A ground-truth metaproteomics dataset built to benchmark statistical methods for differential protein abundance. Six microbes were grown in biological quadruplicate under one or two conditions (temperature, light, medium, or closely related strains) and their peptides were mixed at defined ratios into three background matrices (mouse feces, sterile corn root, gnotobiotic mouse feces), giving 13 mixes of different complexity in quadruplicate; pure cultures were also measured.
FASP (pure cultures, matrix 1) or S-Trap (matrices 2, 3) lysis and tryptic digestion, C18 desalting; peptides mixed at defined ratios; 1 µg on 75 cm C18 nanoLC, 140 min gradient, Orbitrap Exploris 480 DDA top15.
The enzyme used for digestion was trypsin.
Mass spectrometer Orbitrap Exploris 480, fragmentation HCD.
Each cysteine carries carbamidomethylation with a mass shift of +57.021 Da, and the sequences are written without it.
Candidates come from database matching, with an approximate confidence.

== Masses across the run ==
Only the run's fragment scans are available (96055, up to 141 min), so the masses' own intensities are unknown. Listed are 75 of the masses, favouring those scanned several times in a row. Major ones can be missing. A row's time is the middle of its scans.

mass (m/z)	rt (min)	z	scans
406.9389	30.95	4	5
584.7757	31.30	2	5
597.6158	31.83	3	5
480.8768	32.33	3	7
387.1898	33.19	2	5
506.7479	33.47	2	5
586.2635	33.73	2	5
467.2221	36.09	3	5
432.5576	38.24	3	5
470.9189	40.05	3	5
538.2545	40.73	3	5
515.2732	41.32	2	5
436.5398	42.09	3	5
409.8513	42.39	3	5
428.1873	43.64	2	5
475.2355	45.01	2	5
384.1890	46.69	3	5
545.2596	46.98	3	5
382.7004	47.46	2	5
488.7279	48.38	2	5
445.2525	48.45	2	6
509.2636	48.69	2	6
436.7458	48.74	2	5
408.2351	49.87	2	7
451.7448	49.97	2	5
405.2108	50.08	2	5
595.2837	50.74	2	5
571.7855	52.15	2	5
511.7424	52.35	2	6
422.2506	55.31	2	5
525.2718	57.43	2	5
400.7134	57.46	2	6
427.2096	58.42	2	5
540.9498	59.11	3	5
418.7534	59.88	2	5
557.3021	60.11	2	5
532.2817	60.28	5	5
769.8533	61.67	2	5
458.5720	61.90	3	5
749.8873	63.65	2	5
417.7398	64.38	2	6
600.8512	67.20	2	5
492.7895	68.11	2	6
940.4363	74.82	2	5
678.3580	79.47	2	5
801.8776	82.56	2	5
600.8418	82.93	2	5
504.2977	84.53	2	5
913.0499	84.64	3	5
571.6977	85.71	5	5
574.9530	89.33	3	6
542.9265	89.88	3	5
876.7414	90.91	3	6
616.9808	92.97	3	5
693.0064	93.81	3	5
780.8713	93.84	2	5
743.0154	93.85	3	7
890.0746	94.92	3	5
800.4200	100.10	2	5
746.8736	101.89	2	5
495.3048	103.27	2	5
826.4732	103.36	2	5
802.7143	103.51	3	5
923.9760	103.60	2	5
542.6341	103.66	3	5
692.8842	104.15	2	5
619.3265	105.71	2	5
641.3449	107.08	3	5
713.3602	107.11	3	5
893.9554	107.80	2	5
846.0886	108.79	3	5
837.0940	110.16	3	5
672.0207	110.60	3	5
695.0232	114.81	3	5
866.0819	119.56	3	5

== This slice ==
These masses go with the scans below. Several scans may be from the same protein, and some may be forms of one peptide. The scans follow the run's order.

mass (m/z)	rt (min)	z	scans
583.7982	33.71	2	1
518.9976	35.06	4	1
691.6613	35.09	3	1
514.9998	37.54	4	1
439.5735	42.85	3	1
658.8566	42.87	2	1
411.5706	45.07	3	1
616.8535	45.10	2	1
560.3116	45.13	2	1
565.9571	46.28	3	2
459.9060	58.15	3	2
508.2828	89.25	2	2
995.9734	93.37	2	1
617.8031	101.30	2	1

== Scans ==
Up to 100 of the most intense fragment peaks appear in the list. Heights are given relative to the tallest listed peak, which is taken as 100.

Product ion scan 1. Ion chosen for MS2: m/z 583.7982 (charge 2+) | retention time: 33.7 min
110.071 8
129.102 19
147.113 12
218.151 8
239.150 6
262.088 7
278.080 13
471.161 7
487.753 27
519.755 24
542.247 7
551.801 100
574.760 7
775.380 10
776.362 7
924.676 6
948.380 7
Peptide matches: not identified

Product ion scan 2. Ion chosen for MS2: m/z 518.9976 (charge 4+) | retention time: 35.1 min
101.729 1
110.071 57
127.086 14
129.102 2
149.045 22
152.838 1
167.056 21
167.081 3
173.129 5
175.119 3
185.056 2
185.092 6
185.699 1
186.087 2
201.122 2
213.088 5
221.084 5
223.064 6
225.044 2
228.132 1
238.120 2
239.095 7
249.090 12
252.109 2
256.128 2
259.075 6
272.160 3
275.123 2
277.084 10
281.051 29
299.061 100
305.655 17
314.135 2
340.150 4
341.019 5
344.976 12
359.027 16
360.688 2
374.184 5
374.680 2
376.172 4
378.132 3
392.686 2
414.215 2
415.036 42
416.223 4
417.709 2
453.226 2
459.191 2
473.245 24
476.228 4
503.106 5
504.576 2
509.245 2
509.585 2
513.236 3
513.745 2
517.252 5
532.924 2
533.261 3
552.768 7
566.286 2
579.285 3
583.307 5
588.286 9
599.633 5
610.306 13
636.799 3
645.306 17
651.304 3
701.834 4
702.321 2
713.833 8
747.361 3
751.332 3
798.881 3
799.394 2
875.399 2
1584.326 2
Peptide matches:
1. M(+15.99)ETVAVHNAANATHHGGPSR [secure]
From: Deoxyribose-phosphate aldolase (deoC, A0AAJ1A4R6, Rhizobium leguminosarum)
Explained peaks: 110.071 imm(H); 473.245 y5; 305.655 y6^2; 645.306 y13^2; 610.306 y6; 249.090 a2; 277.084 b2; 588.286 y12^2; 713.833 y14^2; 552.768 y11^2; 259.075 b2-H2O; 517.252 y10^2; 599.633 y18^3; 583.307 b6-CH4SO; 374.184 y7^2; 213.088 b2-CH4SO; 476.228 y14^3; 416.223 y4; 376.172 THH internal; 798.881 y16^2; 378.132 b3; 272.160 TVA internal; 747.361 y7; 175.119 y1; 579.285 y12-H2O^2; 636.799 y13-NH3^2; 533.261 y16^3 isotope; 252.109 HGG internal; 392.686 b7^2; 532.924 y16^3; 314.135 b3-CH4SO; 459.191 b4-H2O; 509.245 y15^3

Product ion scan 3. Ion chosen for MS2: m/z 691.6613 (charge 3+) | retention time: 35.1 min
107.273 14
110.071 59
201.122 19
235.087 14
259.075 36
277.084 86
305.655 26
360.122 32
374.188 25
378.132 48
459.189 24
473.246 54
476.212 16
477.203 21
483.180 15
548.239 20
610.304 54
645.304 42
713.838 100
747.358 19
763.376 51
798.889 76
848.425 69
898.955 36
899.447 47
Same neutral mass as scan 2, in a different charge state and at about the same time. Shared peaks include scan 2's y5, y6, y6^2, y7, y7^2, y13^2, y14^2 and y16^2.
Peptide matches:
1. M(+15.99)ETVAVHNAANATHHGGPSR [secure]
From: Deoxyribose-phosphate aldolase (deoC, A0AAJ1A4R6, Rhizobium leguminosarum)
Explained peaks: 713.838 y14^2; 277.084 b2; 798.889 y16^2; 848.425 y8; 110.071 imm(H); 610.304 y6; 473.246 y5; 763.376 y15^2; 378.132 b3; 645.304 y13^2; 259.075 b2-H2O; 898.955 y18^2; 360.122 b3-H2O; 305.655 y6^2; 374.188 y7^2; 459.189 b4-H2O; 477.203 b4; 548.239 b5; 747.358 y7; 201.122 TV internal; 476.212 b9-H2O^2

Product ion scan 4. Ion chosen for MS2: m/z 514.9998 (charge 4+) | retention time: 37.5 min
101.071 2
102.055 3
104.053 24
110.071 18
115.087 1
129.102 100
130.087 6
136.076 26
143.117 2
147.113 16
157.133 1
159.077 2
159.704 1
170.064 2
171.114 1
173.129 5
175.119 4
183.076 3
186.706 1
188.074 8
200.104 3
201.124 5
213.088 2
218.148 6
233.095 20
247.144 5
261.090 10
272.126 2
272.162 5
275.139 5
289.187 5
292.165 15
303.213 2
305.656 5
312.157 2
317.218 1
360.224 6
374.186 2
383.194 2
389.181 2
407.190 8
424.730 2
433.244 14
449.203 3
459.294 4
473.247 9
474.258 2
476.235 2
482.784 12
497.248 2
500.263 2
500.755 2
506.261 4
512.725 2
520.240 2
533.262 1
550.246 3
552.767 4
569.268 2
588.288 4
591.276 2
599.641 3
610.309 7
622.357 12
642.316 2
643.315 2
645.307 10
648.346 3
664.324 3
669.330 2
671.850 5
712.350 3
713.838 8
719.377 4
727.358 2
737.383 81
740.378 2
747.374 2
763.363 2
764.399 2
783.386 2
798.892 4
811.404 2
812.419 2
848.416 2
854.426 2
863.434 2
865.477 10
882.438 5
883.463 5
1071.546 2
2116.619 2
Against scan 2, the neutral mass is about 15.99 Da lighter. Shared peaks include scan 2's y7^2, y11^2, y12^2, y13^2, y14^2, y14^3, y16^2 and y18^3. Shifted by that mass: scan 2's b2 to 261.090.
Peptide matches:
1. METVAVHNAANATHHGGPSR [secure]
From: Deoxyribose-phosphate aldolase (deoC, A0AAJ1A4R6, Rhizobium leguminosarum)
Explained peaks: 104.053 imm(M); 233.095 a2; 110.071 imm(H); 261.090 b2; 645.307 y13^2; 473.247 y5; 713.838 y14^2; 610.309 y6; 272.162 TVA internal; 305.656 y6^2; 175.119 y1; 588.288 y12^2; 798.892 y16^2; 552.767 y11^2; 200.104 y4-NH3^2; 102.055 imm(E); 599.641 y18^3; 848.416 y8; 747.374 y7; 476.235 y14^3; 763.363 y15^2; 374.186 y7^2
Looks chimeric with: YKDYVAAAK, charge 2, m/z 514.77; its peaks: 147.113 y1; 218.148 y2; 289.187 y3; 292.165 b2; 360.224 y4; 407.190 b3; 459.294 y5; 622.357 y6; 669.330 b5; 737.383 y7; 811.404 b7; 865.477 y8; 882.438 b8

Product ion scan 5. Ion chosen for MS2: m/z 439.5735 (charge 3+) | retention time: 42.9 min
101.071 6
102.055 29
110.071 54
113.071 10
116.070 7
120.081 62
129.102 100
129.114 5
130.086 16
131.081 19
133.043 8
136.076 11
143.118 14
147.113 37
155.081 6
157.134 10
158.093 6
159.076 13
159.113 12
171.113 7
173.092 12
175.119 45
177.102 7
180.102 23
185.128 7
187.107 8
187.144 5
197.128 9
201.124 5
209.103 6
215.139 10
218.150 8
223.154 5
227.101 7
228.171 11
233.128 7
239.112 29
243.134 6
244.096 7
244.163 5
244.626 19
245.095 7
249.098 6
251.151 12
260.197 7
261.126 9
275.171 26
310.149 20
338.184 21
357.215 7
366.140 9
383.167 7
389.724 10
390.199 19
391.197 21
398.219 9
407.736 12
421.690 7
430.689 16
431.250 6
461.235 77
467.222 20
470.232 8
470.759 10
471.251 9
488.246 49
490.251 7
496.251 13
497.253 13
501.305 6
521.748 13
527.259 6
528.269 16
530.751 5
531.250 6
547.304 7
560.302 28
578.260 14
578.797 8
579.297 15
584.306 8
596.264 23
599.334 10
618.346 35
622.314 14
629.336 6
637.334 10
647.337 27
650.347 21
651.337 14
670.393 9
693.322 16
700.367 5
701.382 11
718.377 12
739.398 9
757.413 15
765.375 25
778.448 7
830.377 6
Peptide matches:
1. VKEIEASVADGAK [secure]
From: Deoxyribose-phosphate aldolase (deoC, A0AAJ1A4R6, Rhizobium leguminosarum)
Explained peaks: 129.102 y1-H2O; 461.235 y5; 147.113 y1; 102.055 imm(E); 560.302 y6; 647.337 y7; 275.171 y3; 390.199 y4; 130.086 y1-NH3; 757.413 b7; 718.377 y8; 228.171 b2; 599.334 b5; 739.398 b7-H2O; 218.150 y2; 357.215 b3; 830.377 y9-NH3; 629.336 y7-H2O; 201.124 y2-NH3; 700.367 y8-H2O
Looks chimeric with: FLHETSDPTDR, charge 3, m/z 439.87; its peaks: 175.119 y1; 391.197 y3; 398.219 b3; 488.246 y4; 527.259 b4

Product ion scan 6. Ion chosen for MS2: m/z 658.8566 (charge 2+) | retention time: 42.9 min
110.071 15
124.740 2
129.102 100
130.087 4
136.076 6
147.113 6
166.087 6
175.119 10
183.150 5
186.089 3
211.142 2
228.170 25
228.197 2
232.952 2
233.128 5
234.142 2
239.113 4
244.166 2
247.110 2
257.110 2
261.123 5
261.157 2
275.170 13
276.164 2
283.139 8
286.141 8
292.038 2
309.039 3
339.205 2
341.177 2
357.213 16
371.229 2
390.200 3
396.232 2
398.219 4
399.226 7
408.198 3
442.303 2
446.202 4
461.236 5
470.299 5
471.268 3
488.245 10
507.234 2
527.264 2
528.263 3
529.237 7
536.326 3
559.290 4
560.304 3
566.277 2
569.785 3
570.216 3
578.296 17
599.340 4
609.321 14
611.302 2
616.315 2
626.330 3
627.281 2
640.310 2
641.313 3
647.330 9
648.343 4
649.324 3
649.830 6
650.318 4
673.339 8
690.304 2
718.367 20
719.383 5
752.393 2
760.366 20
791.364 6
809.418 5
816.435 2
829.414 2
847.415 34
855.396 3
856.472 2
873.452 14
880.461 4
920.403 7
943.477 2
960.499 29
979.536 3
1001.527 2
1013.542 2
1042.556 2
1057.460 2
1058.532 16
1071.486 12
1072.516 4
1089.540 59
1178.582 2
Same neutral mass as scan 5, at another charge and at about the same time. The peaks in common include scan 5's b5, y1, y3, y4, y5, y6, y7 and y8.
Peptide matches:
1. VKEIEASVADGAK [secure]
From: Deoxyribose-phosphate aldolase (deoC, A0AAJ1A4R6, Rhizobium leguminosarum)
Explained peaks: 129.102 y1-H2O; 1089.540 y11; 847.415 y9; 960.499 y10; 228.170 b2; 718.367 y8; 357.213 b3; 609.321 y12^2; 275.170 y3; 647.330 y7; 286.141 VAD internal; 147.113 y1; 461.236 y5; 470.299 b4; 1072.516 y11-NH3; 130.087 y1-NH3; 599.340 b5; 560.304 y6; 390.200 y4; 339.205 b3-H2O; 442.303 a4; 829.414 y9-H2O; 1042.556 b10; 943.477 y10-NH3; 371.229 KEI internal; 856.472 b8; 211.142 b2-NH3
Looks chimeric with: FLHETSDPTDR, charge 2, m/z 659.31; its peaks: 175.119 y1; 398.219 b3; 488.245 y4; 527.264 b4; 690.304 y6; 1057.460 y9

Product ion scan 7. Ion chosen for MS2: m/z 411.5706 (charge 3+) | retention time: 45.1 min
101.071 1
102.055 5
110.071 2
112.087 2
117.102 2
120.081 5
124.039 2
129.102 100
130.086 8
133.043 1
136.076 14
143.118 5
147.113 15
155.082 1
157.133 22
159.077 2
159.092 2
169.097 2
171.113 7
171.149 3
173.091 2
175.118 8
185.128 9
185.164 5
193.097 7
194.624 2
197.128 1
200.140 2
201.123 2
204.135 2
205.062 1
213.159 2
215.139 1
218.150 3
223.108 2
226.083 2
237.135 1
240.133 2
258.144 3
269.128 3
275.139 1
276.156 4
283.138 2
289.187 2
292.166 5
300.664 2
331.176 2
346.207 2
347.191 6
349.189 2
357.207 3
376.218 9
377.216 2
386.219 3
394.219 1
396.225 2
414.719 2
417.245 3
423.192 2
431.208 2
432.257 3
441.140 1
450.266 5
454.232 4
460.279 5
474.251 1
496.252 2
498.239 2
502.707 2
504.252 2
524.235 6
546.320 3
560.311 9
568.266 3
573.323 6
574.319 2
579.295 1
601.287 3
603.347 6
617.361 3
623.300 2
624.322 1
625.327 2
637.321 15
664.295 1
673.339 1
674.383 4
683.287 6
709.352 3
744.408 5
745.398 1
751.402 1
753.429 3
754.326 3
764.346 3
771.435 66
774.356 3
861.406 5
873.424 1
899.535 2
Peptide matches:
1. IGYKPAGGISAAK [secure]
From: Deoxyribose-phosphate aldolase (deoC, A0AAJ1A4R6, Rhizobium leguminosarum)
Explained peaks: 129.102 y1-H2O; 771.435 y9; 147.113 y1; 136.076 imm(Y); 376.218 y4; 560.311 y12^2; 130.086 y1-NH3; 171.113 b2; 603.347 y7; 143.118 a2; 744.408 b8; 450.266 y10^2; 674.383 y8; 386.219 y9^2; 218.150 y2; 546.320 y6; 753.429 y9-H2O; 349.189 GYK internal; 289.187 y3; 899.535 y10; 201.123 y2-NH3; 377.216 y9-H2O^2; 396.225 PAGGI internal; 200.140 y2-H2O; 283.138 PAGG internal
Looks chimeric with: IGSTVFEHGER, charge 3, m/z 411.21; its peaks: 175.118 y1; 258.144 b3; 498.239 y4; 774.356 y6; 873.424 y7

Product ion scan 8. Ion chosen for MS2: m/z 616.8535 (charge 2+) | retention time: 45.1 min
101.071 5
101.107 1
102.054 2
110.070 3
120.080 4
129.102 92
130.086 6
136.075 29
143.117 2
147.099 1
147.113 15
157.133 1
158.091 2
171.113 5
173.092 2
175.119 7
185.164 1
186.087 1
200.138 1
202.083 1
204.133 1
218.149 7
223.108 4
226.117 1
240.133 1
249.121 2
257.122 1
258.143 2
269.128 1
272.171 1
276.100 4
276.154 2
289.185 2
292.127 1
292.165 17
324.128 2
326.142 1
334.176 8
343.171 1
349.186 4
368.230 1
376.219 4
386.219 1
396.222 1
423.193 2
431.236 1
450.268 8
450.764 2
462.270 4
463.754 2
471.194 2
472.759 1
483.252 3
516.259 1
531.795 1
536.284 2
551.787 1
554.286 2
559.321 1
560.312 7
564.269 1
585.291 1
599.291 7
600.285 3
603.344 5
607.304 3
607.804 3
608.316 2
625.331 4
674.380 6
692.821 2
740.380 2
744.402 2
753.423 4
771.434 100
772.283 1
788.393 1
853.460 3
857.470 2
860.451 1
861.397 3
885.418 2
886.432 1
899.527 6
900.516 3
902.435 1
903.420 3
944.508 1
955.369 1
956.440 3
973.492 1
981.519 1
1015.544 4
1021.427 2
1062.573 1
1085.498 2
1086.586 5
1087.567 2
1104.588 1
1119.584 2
Same neutral mass as scan 7, in a different charge state and at about the same time. The peaks in common include that scan's y4, y7, y8, y9, y9^2, y10, y10^2 and y12^2.
Peptide matches:
1. IGYKPAGGISAAK [secure]
From: Deoxyribose-phosphate aldolase (deoC, A0AAJ1A4R6, Rhizobium leguminosarum)
Explained peaks: 771.434 y9; 129.102 y1-H2O; 136.075 imm(Y); 292.165 YK internal; 147.113 y1; 334.176 b3; 450.268 y10^2; 560.312 y12^2; 218.149 y2; 130.086 y1-NH3; 899.527 y10; 674.380 y8; 1086.586 b12; 171.113 b2; 603.344 y7; 349.186 GYK internal; 376.219 y4; 462.270 b4; 753.423 y9-H2O; 1015.544 b11; 483.252 PAGGIS internal; 289.185 y3; 463.754 b10-H2O^2; 258.143 GIS internal; 744.402 b8; 143.117 a2; 186.087 AGG internal; 531.795 y11^2; 240.133 GIS-H2O internal; 200.138 y2-H2O; 396.222 PAGGI internal; 226.117 PAG internal; 944.508 b10; 386.219 y9^2; 472.759 b10^2; 559.321 b5; 1062.573 y11; 101.107 imm(K)

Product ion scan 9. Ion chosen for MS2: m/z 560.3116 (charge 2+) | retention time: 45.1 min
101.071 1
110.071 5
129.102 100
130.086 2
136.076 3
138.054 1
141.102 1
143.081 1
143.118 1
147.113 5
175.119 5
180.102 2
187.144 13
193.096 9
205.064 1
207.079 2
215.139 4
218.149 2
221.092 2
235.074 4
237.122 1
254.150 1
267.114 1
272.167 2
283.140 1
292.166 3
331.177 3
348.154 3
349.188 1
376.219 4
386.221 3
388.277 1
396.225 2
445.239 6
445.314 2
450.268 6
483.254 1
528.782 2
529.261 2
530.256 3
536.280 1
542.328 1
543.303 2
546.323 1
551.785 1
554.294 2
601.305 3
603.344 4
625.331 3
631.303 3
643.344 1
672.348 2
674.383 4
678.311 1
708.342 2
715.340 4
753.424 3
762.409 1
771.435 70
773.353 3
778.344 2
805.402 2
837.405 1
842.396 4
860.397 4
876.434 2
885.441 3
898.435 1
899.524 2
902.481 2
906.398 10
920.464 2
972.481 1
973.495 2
Compared with scan 7, the neutral mass is about 113.08 Da lighter. The peaks in common include that scan's y4, y6, y7, y8, y9, y9^2, y10 and y10^2.
Peptide matches:
1. GYKPAGGISAAK [secure]
From: Deoxyribose-phosphate aldolase (deoC, A0AAJ1A4R6, Rhizobium leguminosarum)
Explained peaks: 129.102 y1-H2O; 771.435 y9; 193.096 a2; 450.268 y10^2; 147.113 y1; 376.219 y4; 603.344 y7; 674.383 y8; 136.076 imm(Y); 885.441 b10-NH3; 386.221 y9^2; 753.424 y9-H2O; 331.177 b3-H2O; 130.086 y1-NH3; 218.149 y2; 899.524 y10; 221.092 b2; 396.225 PAGGI internal; 546.323 y6; 483.254 PAGGIS internal; 349.188 b3; 283.140 PAGG internal

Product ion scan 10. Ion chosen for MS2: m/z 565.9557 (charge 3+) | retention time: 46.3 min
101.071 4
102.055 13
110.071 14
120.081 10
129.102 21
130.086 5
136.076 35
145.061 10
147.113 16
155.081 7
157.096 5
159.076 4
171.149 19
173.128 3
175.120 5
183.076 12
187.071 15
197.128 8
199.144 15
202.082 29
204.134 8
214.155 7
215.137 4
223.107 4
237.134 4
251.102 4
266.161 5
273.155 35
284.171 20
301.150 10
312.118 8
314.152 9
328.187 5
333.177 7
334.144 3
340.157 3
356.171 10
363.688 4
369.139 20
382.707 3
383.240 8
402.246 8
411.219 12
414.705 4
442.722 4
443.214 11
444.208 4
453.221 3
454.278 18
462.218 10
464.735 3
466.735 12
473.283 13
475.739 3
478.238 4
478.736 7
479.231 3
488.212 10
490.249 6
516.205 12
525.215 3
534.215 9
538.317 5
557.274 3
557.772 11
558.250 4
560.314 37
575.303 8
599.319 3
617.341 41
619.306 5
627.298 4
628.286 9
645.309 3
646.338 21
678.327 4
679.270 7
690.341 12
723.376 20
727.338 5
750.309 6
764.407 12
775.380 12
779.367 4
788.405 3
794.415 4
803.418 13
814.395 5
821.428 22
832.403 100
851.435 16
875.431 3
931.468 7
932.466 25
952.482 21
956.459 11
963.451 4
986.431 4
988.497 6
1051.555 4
Peptide matches:
1. QLEHHVTGAYSALNR [secure]
From: Deoxyribose-phosphate aldolase (deoC, A0AAJ1A4R6, Rhizobium leguminosarum)
Explained peaks: 560.314 y5; 136.076 imm(Y); 952.482 y9; 723.376 y6; 851.435 y8; 110.071 imm(H); 473.283 y4; 102.055 imm(E); 443.214 b8-NH3^2; 956.459 b9-NH3; 628.286 b5-NH3; 314.152 b5-H2O^2; 402.246 y3; 214.155 a2; 478.736 b9-NH3^2; 175.120 y1; 627.298 b5-H2O; 1051.555 y10; 101.071 a1; 478.238 b9-H2O^2; 442.722 b8-H2O^2; 794.415 y7; 363.688 b6-H2O^2; 414.705 b7-NH3^2; 645.309 b5
Looks chimeric with: SGGVGEAIEEGK, charge 2, m/z 566.78; its peaks: 145.061 b2; 147.113 y1; 202.082 b3; 204.134 y2; 301.150 b4; 333.177 y3; 462.218 y4; 558.250 b7; 575.303 y5; 646.338 y6; 775.380 y7; 832.403 y8; 931.468 y9; 988.497 y10

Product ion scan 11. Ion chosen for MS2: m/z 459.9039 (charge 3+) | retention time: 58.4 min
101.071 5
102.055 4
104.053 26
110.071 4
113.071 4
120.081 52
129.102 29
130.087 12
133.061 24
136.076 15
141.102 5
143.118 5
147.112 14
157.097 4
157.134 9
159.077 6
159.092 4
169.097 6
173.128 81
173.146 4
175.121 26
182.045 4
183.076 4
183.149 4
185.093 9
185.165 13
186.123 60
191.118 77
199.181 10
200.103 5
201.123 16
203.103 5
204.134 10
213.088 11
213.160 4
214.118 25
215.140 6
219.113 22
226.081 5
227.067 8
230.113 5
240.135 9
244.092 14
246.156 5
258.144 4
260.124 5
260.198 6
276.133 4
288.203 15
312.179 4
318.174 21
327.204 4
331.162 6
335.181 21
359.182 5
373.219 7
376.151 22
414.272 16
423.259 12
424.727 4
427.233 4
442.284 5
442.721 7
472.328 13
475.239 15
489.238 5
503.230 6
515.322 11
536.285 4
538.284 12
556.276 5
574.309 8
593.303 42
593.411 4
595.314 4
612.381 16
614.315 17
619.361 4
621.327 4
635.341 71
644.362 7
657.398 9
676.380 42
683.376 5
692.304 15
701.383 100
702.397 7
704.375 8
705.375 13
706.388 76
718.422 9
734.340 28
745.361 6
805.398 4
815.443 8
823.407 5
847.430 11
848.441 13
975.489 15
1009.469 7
Peptide matches:
1. SITTGAICVYHR [secure]
From: Deoxyribose-phosphate aldolase (deoC, A0AAJ1A4R6, Rhizobium leguminosarum)
Explained peaks: 173.128 a2; 734.340 y5; 175.121 y1; 201.123 b2; 136.076 imm(Y); 975.489 y8; 475.239 y3; 847.430 y6; 574.309 y4; 644.362 b7; 110.071 imm(H); 312.179 y2
Looks chimeric with: LEKGEGMPDYLK, charge 3, m/z 460.57; its peaks: 147.112 y1; 260.198 y2; 423.259 y3; 538.284 y4; 614.315 b6; 635.341 y5; 823.407 y7; 1009.469 y9

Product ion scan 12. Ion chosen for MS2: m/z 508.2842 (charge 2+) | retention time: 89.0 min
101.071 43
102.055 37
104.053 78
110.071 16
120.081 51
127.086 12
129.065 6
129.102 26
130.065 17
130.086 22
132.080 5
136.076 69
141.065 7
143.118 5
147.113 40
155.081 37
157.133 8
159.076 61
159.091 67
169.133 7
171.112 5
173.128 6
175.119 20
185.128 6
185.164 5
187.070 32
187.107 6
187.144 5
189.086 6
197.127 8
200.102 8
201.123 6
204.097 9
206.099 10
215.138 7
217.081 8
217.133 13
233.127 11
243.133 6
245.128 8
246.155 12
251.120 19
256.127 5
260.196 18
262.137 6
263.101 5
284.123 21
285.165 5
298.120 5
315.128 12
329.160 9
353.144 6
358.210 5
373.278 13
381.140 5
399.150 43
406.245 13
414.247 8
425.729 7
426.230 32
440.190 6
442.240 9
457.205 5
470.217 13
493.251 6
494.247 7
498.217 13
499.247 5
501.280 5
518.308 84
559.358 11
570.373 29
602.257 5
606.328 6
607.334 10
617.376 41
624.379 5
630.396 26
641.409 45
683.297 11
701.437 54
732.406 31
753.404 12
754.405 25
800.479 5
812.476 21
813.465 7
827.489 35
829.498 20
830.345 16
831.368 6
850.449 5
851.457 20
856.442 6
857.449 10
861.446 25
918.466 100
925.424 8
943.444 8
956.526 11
Peptide matches:
1. DAQAAWLLK [secure]
From: Deoxyribose-phosphate aldolase (deoC, A0AAJ1A4R6, Rhizobium leguminosarum)
Explained peaks: 159.091 imm(W); 159.076 a2; 701.437 y6; 101.071 imm(Q); 147.113 y1; 187.070 b2; 630.396 y5; 129.102 y1-H2O; 130.086 y1-NH3; 812.476 y7-NH3; 829.498 y7; 260.196 y2; 373.278 y3; 315.128 b3; 559.358 y4; 442.240 AAWL internal; 329.160 AAW internal; 457.205 b5
Looks chimeric with: MFDTHTVEIEWAGRPLK, charge 4, m/z 508.26; its peaks: 570.373 y5; 641.409 y6; 827.489 y7; 956.526 y8

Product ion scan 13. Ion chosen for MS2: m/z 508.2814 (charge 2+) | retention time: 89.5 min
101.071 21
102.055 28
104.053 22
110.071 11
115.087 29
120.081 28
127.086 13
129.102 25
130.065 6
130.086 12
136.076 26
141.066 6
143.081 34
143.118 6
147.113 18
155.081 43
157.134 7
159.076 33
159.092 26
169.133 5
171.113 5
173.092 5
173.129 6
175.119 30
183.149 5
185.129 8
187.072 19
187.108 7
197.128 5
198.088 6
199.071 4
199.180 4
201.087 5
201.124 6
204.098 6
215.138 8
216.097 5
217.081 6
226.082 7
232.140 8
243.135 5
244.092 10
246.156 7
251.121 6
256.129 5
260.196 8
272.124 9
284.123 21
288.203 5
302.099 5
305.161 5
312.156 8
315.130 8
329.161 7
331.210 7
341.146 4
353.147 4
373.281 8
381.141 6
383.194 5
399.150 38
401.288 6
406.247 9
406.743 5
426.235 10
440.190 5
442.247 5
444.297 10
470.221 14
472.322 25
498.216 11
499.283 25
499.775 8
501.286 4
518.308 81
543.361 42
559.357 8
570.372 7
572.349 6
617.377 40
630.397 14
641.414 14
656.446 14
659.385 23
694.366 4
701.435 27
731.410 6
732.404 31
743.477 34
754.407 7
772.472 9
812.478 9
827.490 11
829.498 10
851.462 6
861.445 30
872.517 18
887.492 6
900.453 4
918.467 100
The same precursor as scan 12 and at about the same time. Shared peaks include that scan's b3, y1, y2, y3, y4, y5, y6 and y7.
Peptide matches:
1. DAQAAWLLK [secure]
From: Deoxyribose-phosphate aldolase (deoC, A0AAJ1A4R6, Rhizobium leguminosarum)
Explained peaks: 159.076 a2; 701.435 y6; 159.092 imm(W); 129.102 y1-H2O; 101.071 imm(Q); 187.072 b2; 147.113 y1; 630.397 y5; 130.086 y1-NH3; 829.498 y7; 373.281 y3; 260.196 y2; 559.357 y4; 315.130 b3
Looks chimeric with: AAESLAALLR, charge 2, m/z 507.80; its peaks: 143.081 b2; 175.119 y1; 272.124 b3; 288.203 y2; 401.288 y3; 472.322 y4; 543.361 y5; 656.446 y6; 743.477 y7; 872.517 y8

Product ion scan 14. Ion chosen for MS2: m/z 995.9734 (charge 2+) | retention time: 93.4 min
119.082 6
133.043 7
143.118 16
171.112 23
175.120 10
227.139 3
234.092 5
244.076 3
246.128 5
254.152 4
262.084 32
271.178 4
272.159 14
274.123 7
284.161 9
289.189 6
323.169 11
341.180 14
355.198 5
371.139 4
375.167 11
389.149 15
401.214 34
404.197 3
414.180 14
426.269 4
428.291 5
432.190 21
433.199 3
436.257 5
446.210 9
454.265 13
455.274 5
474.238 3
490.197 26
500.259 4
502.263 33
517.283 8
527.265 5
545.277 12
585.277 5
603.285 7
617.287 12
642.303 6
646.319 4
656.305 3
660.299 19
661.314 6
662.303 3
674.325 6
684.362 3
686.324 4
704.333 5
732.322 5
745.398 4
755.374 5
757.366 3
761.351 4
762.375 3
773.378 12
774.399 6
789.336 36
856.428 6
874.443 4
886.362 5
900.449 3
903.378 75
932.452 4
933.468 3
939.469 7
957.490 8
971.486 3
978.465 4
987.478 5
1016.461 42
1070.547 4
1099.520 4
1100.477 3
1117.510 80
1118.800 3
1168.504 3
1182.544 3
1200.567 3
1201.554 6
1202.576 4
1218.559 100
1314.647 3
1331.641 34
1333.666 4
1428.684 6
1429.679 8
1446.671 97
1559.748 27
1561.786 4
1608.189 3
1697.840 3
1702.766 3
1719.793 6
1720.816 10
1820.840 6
Peptide matches:
1. AVTCIDLTTLNGDDTPER [secure]
From: Deoxyribose-phosphate aldolase (deoC, A0AAJ1A4R6, Rhizobium leguminosarum)
Explained peaks: 1218.559 y11; 1446.671 y13; 1117.510 y10; 903.378 y8; 1016.461 y9; 789.336 y7; 1331.641 y12; 401.214 y3; 502.263 y4; 262.084 TC internal; 1559.748 y14; 490.197 TCID internal; 171.112 b2; 432.190 b4; 660.299 b6; 143.118 a2; 389.149 CID internal; 414.180 b4-H2O; 272.159 b3; 545.277 b5; 773.378 b7; 617.287 y5; 375.167 TCI internal; 175.120 y1; 517.283 a5; 133.043 imm(C(cam)); 274.123 CI internal; 856.428 b8-H2O; 1719.793 y15; 1820.840 y16; 755.374 b7-H2O; 234.092 TC-CO internal; 732.322 y6; 886.362 y8-NH3; 527.265 b5-H2O; 246.128 CI-CO internal; 1070.547 b10-H2O; 254.152 b3-H2O; 874.443 b8; 1100.477 y10-NH3; 474.238 VTCI internal; 1702.766 y15-NH3; 404.197 a4; 244.076 TC-H2O internal

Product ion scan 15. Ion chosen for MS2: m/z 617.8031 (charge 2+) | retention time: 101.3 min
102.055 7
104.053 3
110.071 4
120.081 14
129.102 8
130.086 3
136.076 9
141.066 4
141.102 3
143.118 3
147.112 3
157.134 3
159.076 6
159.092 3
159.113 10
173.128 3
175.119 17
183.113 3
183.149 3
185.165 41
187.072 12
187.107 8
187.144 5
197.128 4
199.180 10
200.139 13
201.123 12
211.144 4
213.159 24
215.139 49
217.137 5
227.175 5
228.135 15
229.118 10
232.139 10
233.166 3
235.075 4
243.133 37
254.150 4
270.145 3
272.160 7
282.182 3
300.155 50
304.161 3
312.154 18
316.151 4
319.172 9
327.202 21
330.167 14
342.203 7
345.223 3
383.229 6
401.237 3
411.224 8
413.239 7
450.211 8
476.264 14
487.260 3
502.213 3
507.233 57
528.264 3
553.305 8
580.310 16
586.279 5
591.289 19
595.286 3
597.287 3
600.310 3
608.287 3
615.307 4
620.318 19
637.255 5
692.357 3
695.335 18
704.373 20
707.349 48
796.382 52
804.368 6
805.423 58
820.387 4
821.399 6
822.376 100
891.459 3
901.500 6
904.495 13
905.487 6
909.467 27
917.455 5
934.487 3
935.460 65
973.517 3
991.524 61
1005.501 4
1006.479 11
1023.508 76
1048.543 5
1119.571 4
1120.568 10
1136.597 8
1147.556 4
Peptide matches:
1. ADILDSLGMSGR [probable]
From: Deoxyribose-phosphate aldolase (deoC, A0AAJ1A4R6, Rhizobium leguminosarum)
Explained peaks: 822.376 y8; 935.460 y9; 507.233 y5; 300.155 b3; 707.349 y7; 620.318 y6; 175.119 y1; 187.072 b2; 232.139 y2; 319.172 y3; 450.211 y4; 272.160 a3; 342.203 DIL internal; 413.239 b4; 804.368 y8-H2O; 159.076 a2; 1048.543 y10; 917.455 y9-H2O; 316.151 LDS internal; 104.053 imm(M); 528.264 b5; 597.287 b6-H2O
Looks chimeric with: LESVTLDMLGR, charge 2, m/z 617.33; its peaks: 243.133 b2; 330.167 b3; 345.223 y3; 476.264 y4; 591.289 y5; 704.373 y6; 805.423 y7; 904.495 y8; 991.524 y9; 1120.568 y10

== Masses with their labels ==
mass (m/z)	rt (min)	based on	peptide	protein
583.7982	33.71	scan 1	not assigned	-
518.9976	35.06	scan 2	M(+15.99)ETVAVHNAANATHHGGPSR	deoC
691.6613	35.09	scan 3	M(+15.99)ETVAVHNAANATHHGGPSR	deoC
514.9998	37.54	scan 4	METVAVHNAANATHHGGPSR	deoC
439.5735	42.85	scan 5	VKEIEASVADGAK	deoC
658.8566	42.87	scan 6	VKEIEASVADGAK	deoC
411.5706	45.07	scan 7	IGYKPAGGISAAK	deoC
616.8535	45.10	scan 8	IGYKPAGGISAAK	deoC
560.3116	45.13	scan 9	GYKPAGGISAAK	deoC
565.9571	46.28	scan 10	QLEHHVTGAYSALNR	deoC
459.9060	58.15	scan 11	SITTGAICVYHR	deoC
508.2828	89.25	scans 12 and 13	DAQAAWLLK	deoC
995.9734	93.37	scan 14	AVTCIDLTTLNGDDTPER	deoC
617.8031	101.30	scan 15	ADILDSLGMSGR	deoC

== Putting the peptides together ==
- Scans 2, 3, 4, 5, 6, 7, 8, 9, 10, 11, 12, 13, 14 and 15: 9 peptides of Deoxyribose-phosphate aldolase (deoC, A0AAJ1A4R6, Rhizobium leguminosarum). These scans cover residues 1-20, 67-93, 107-130, 164-176, 275-287 and 324-338 of its 342 residues.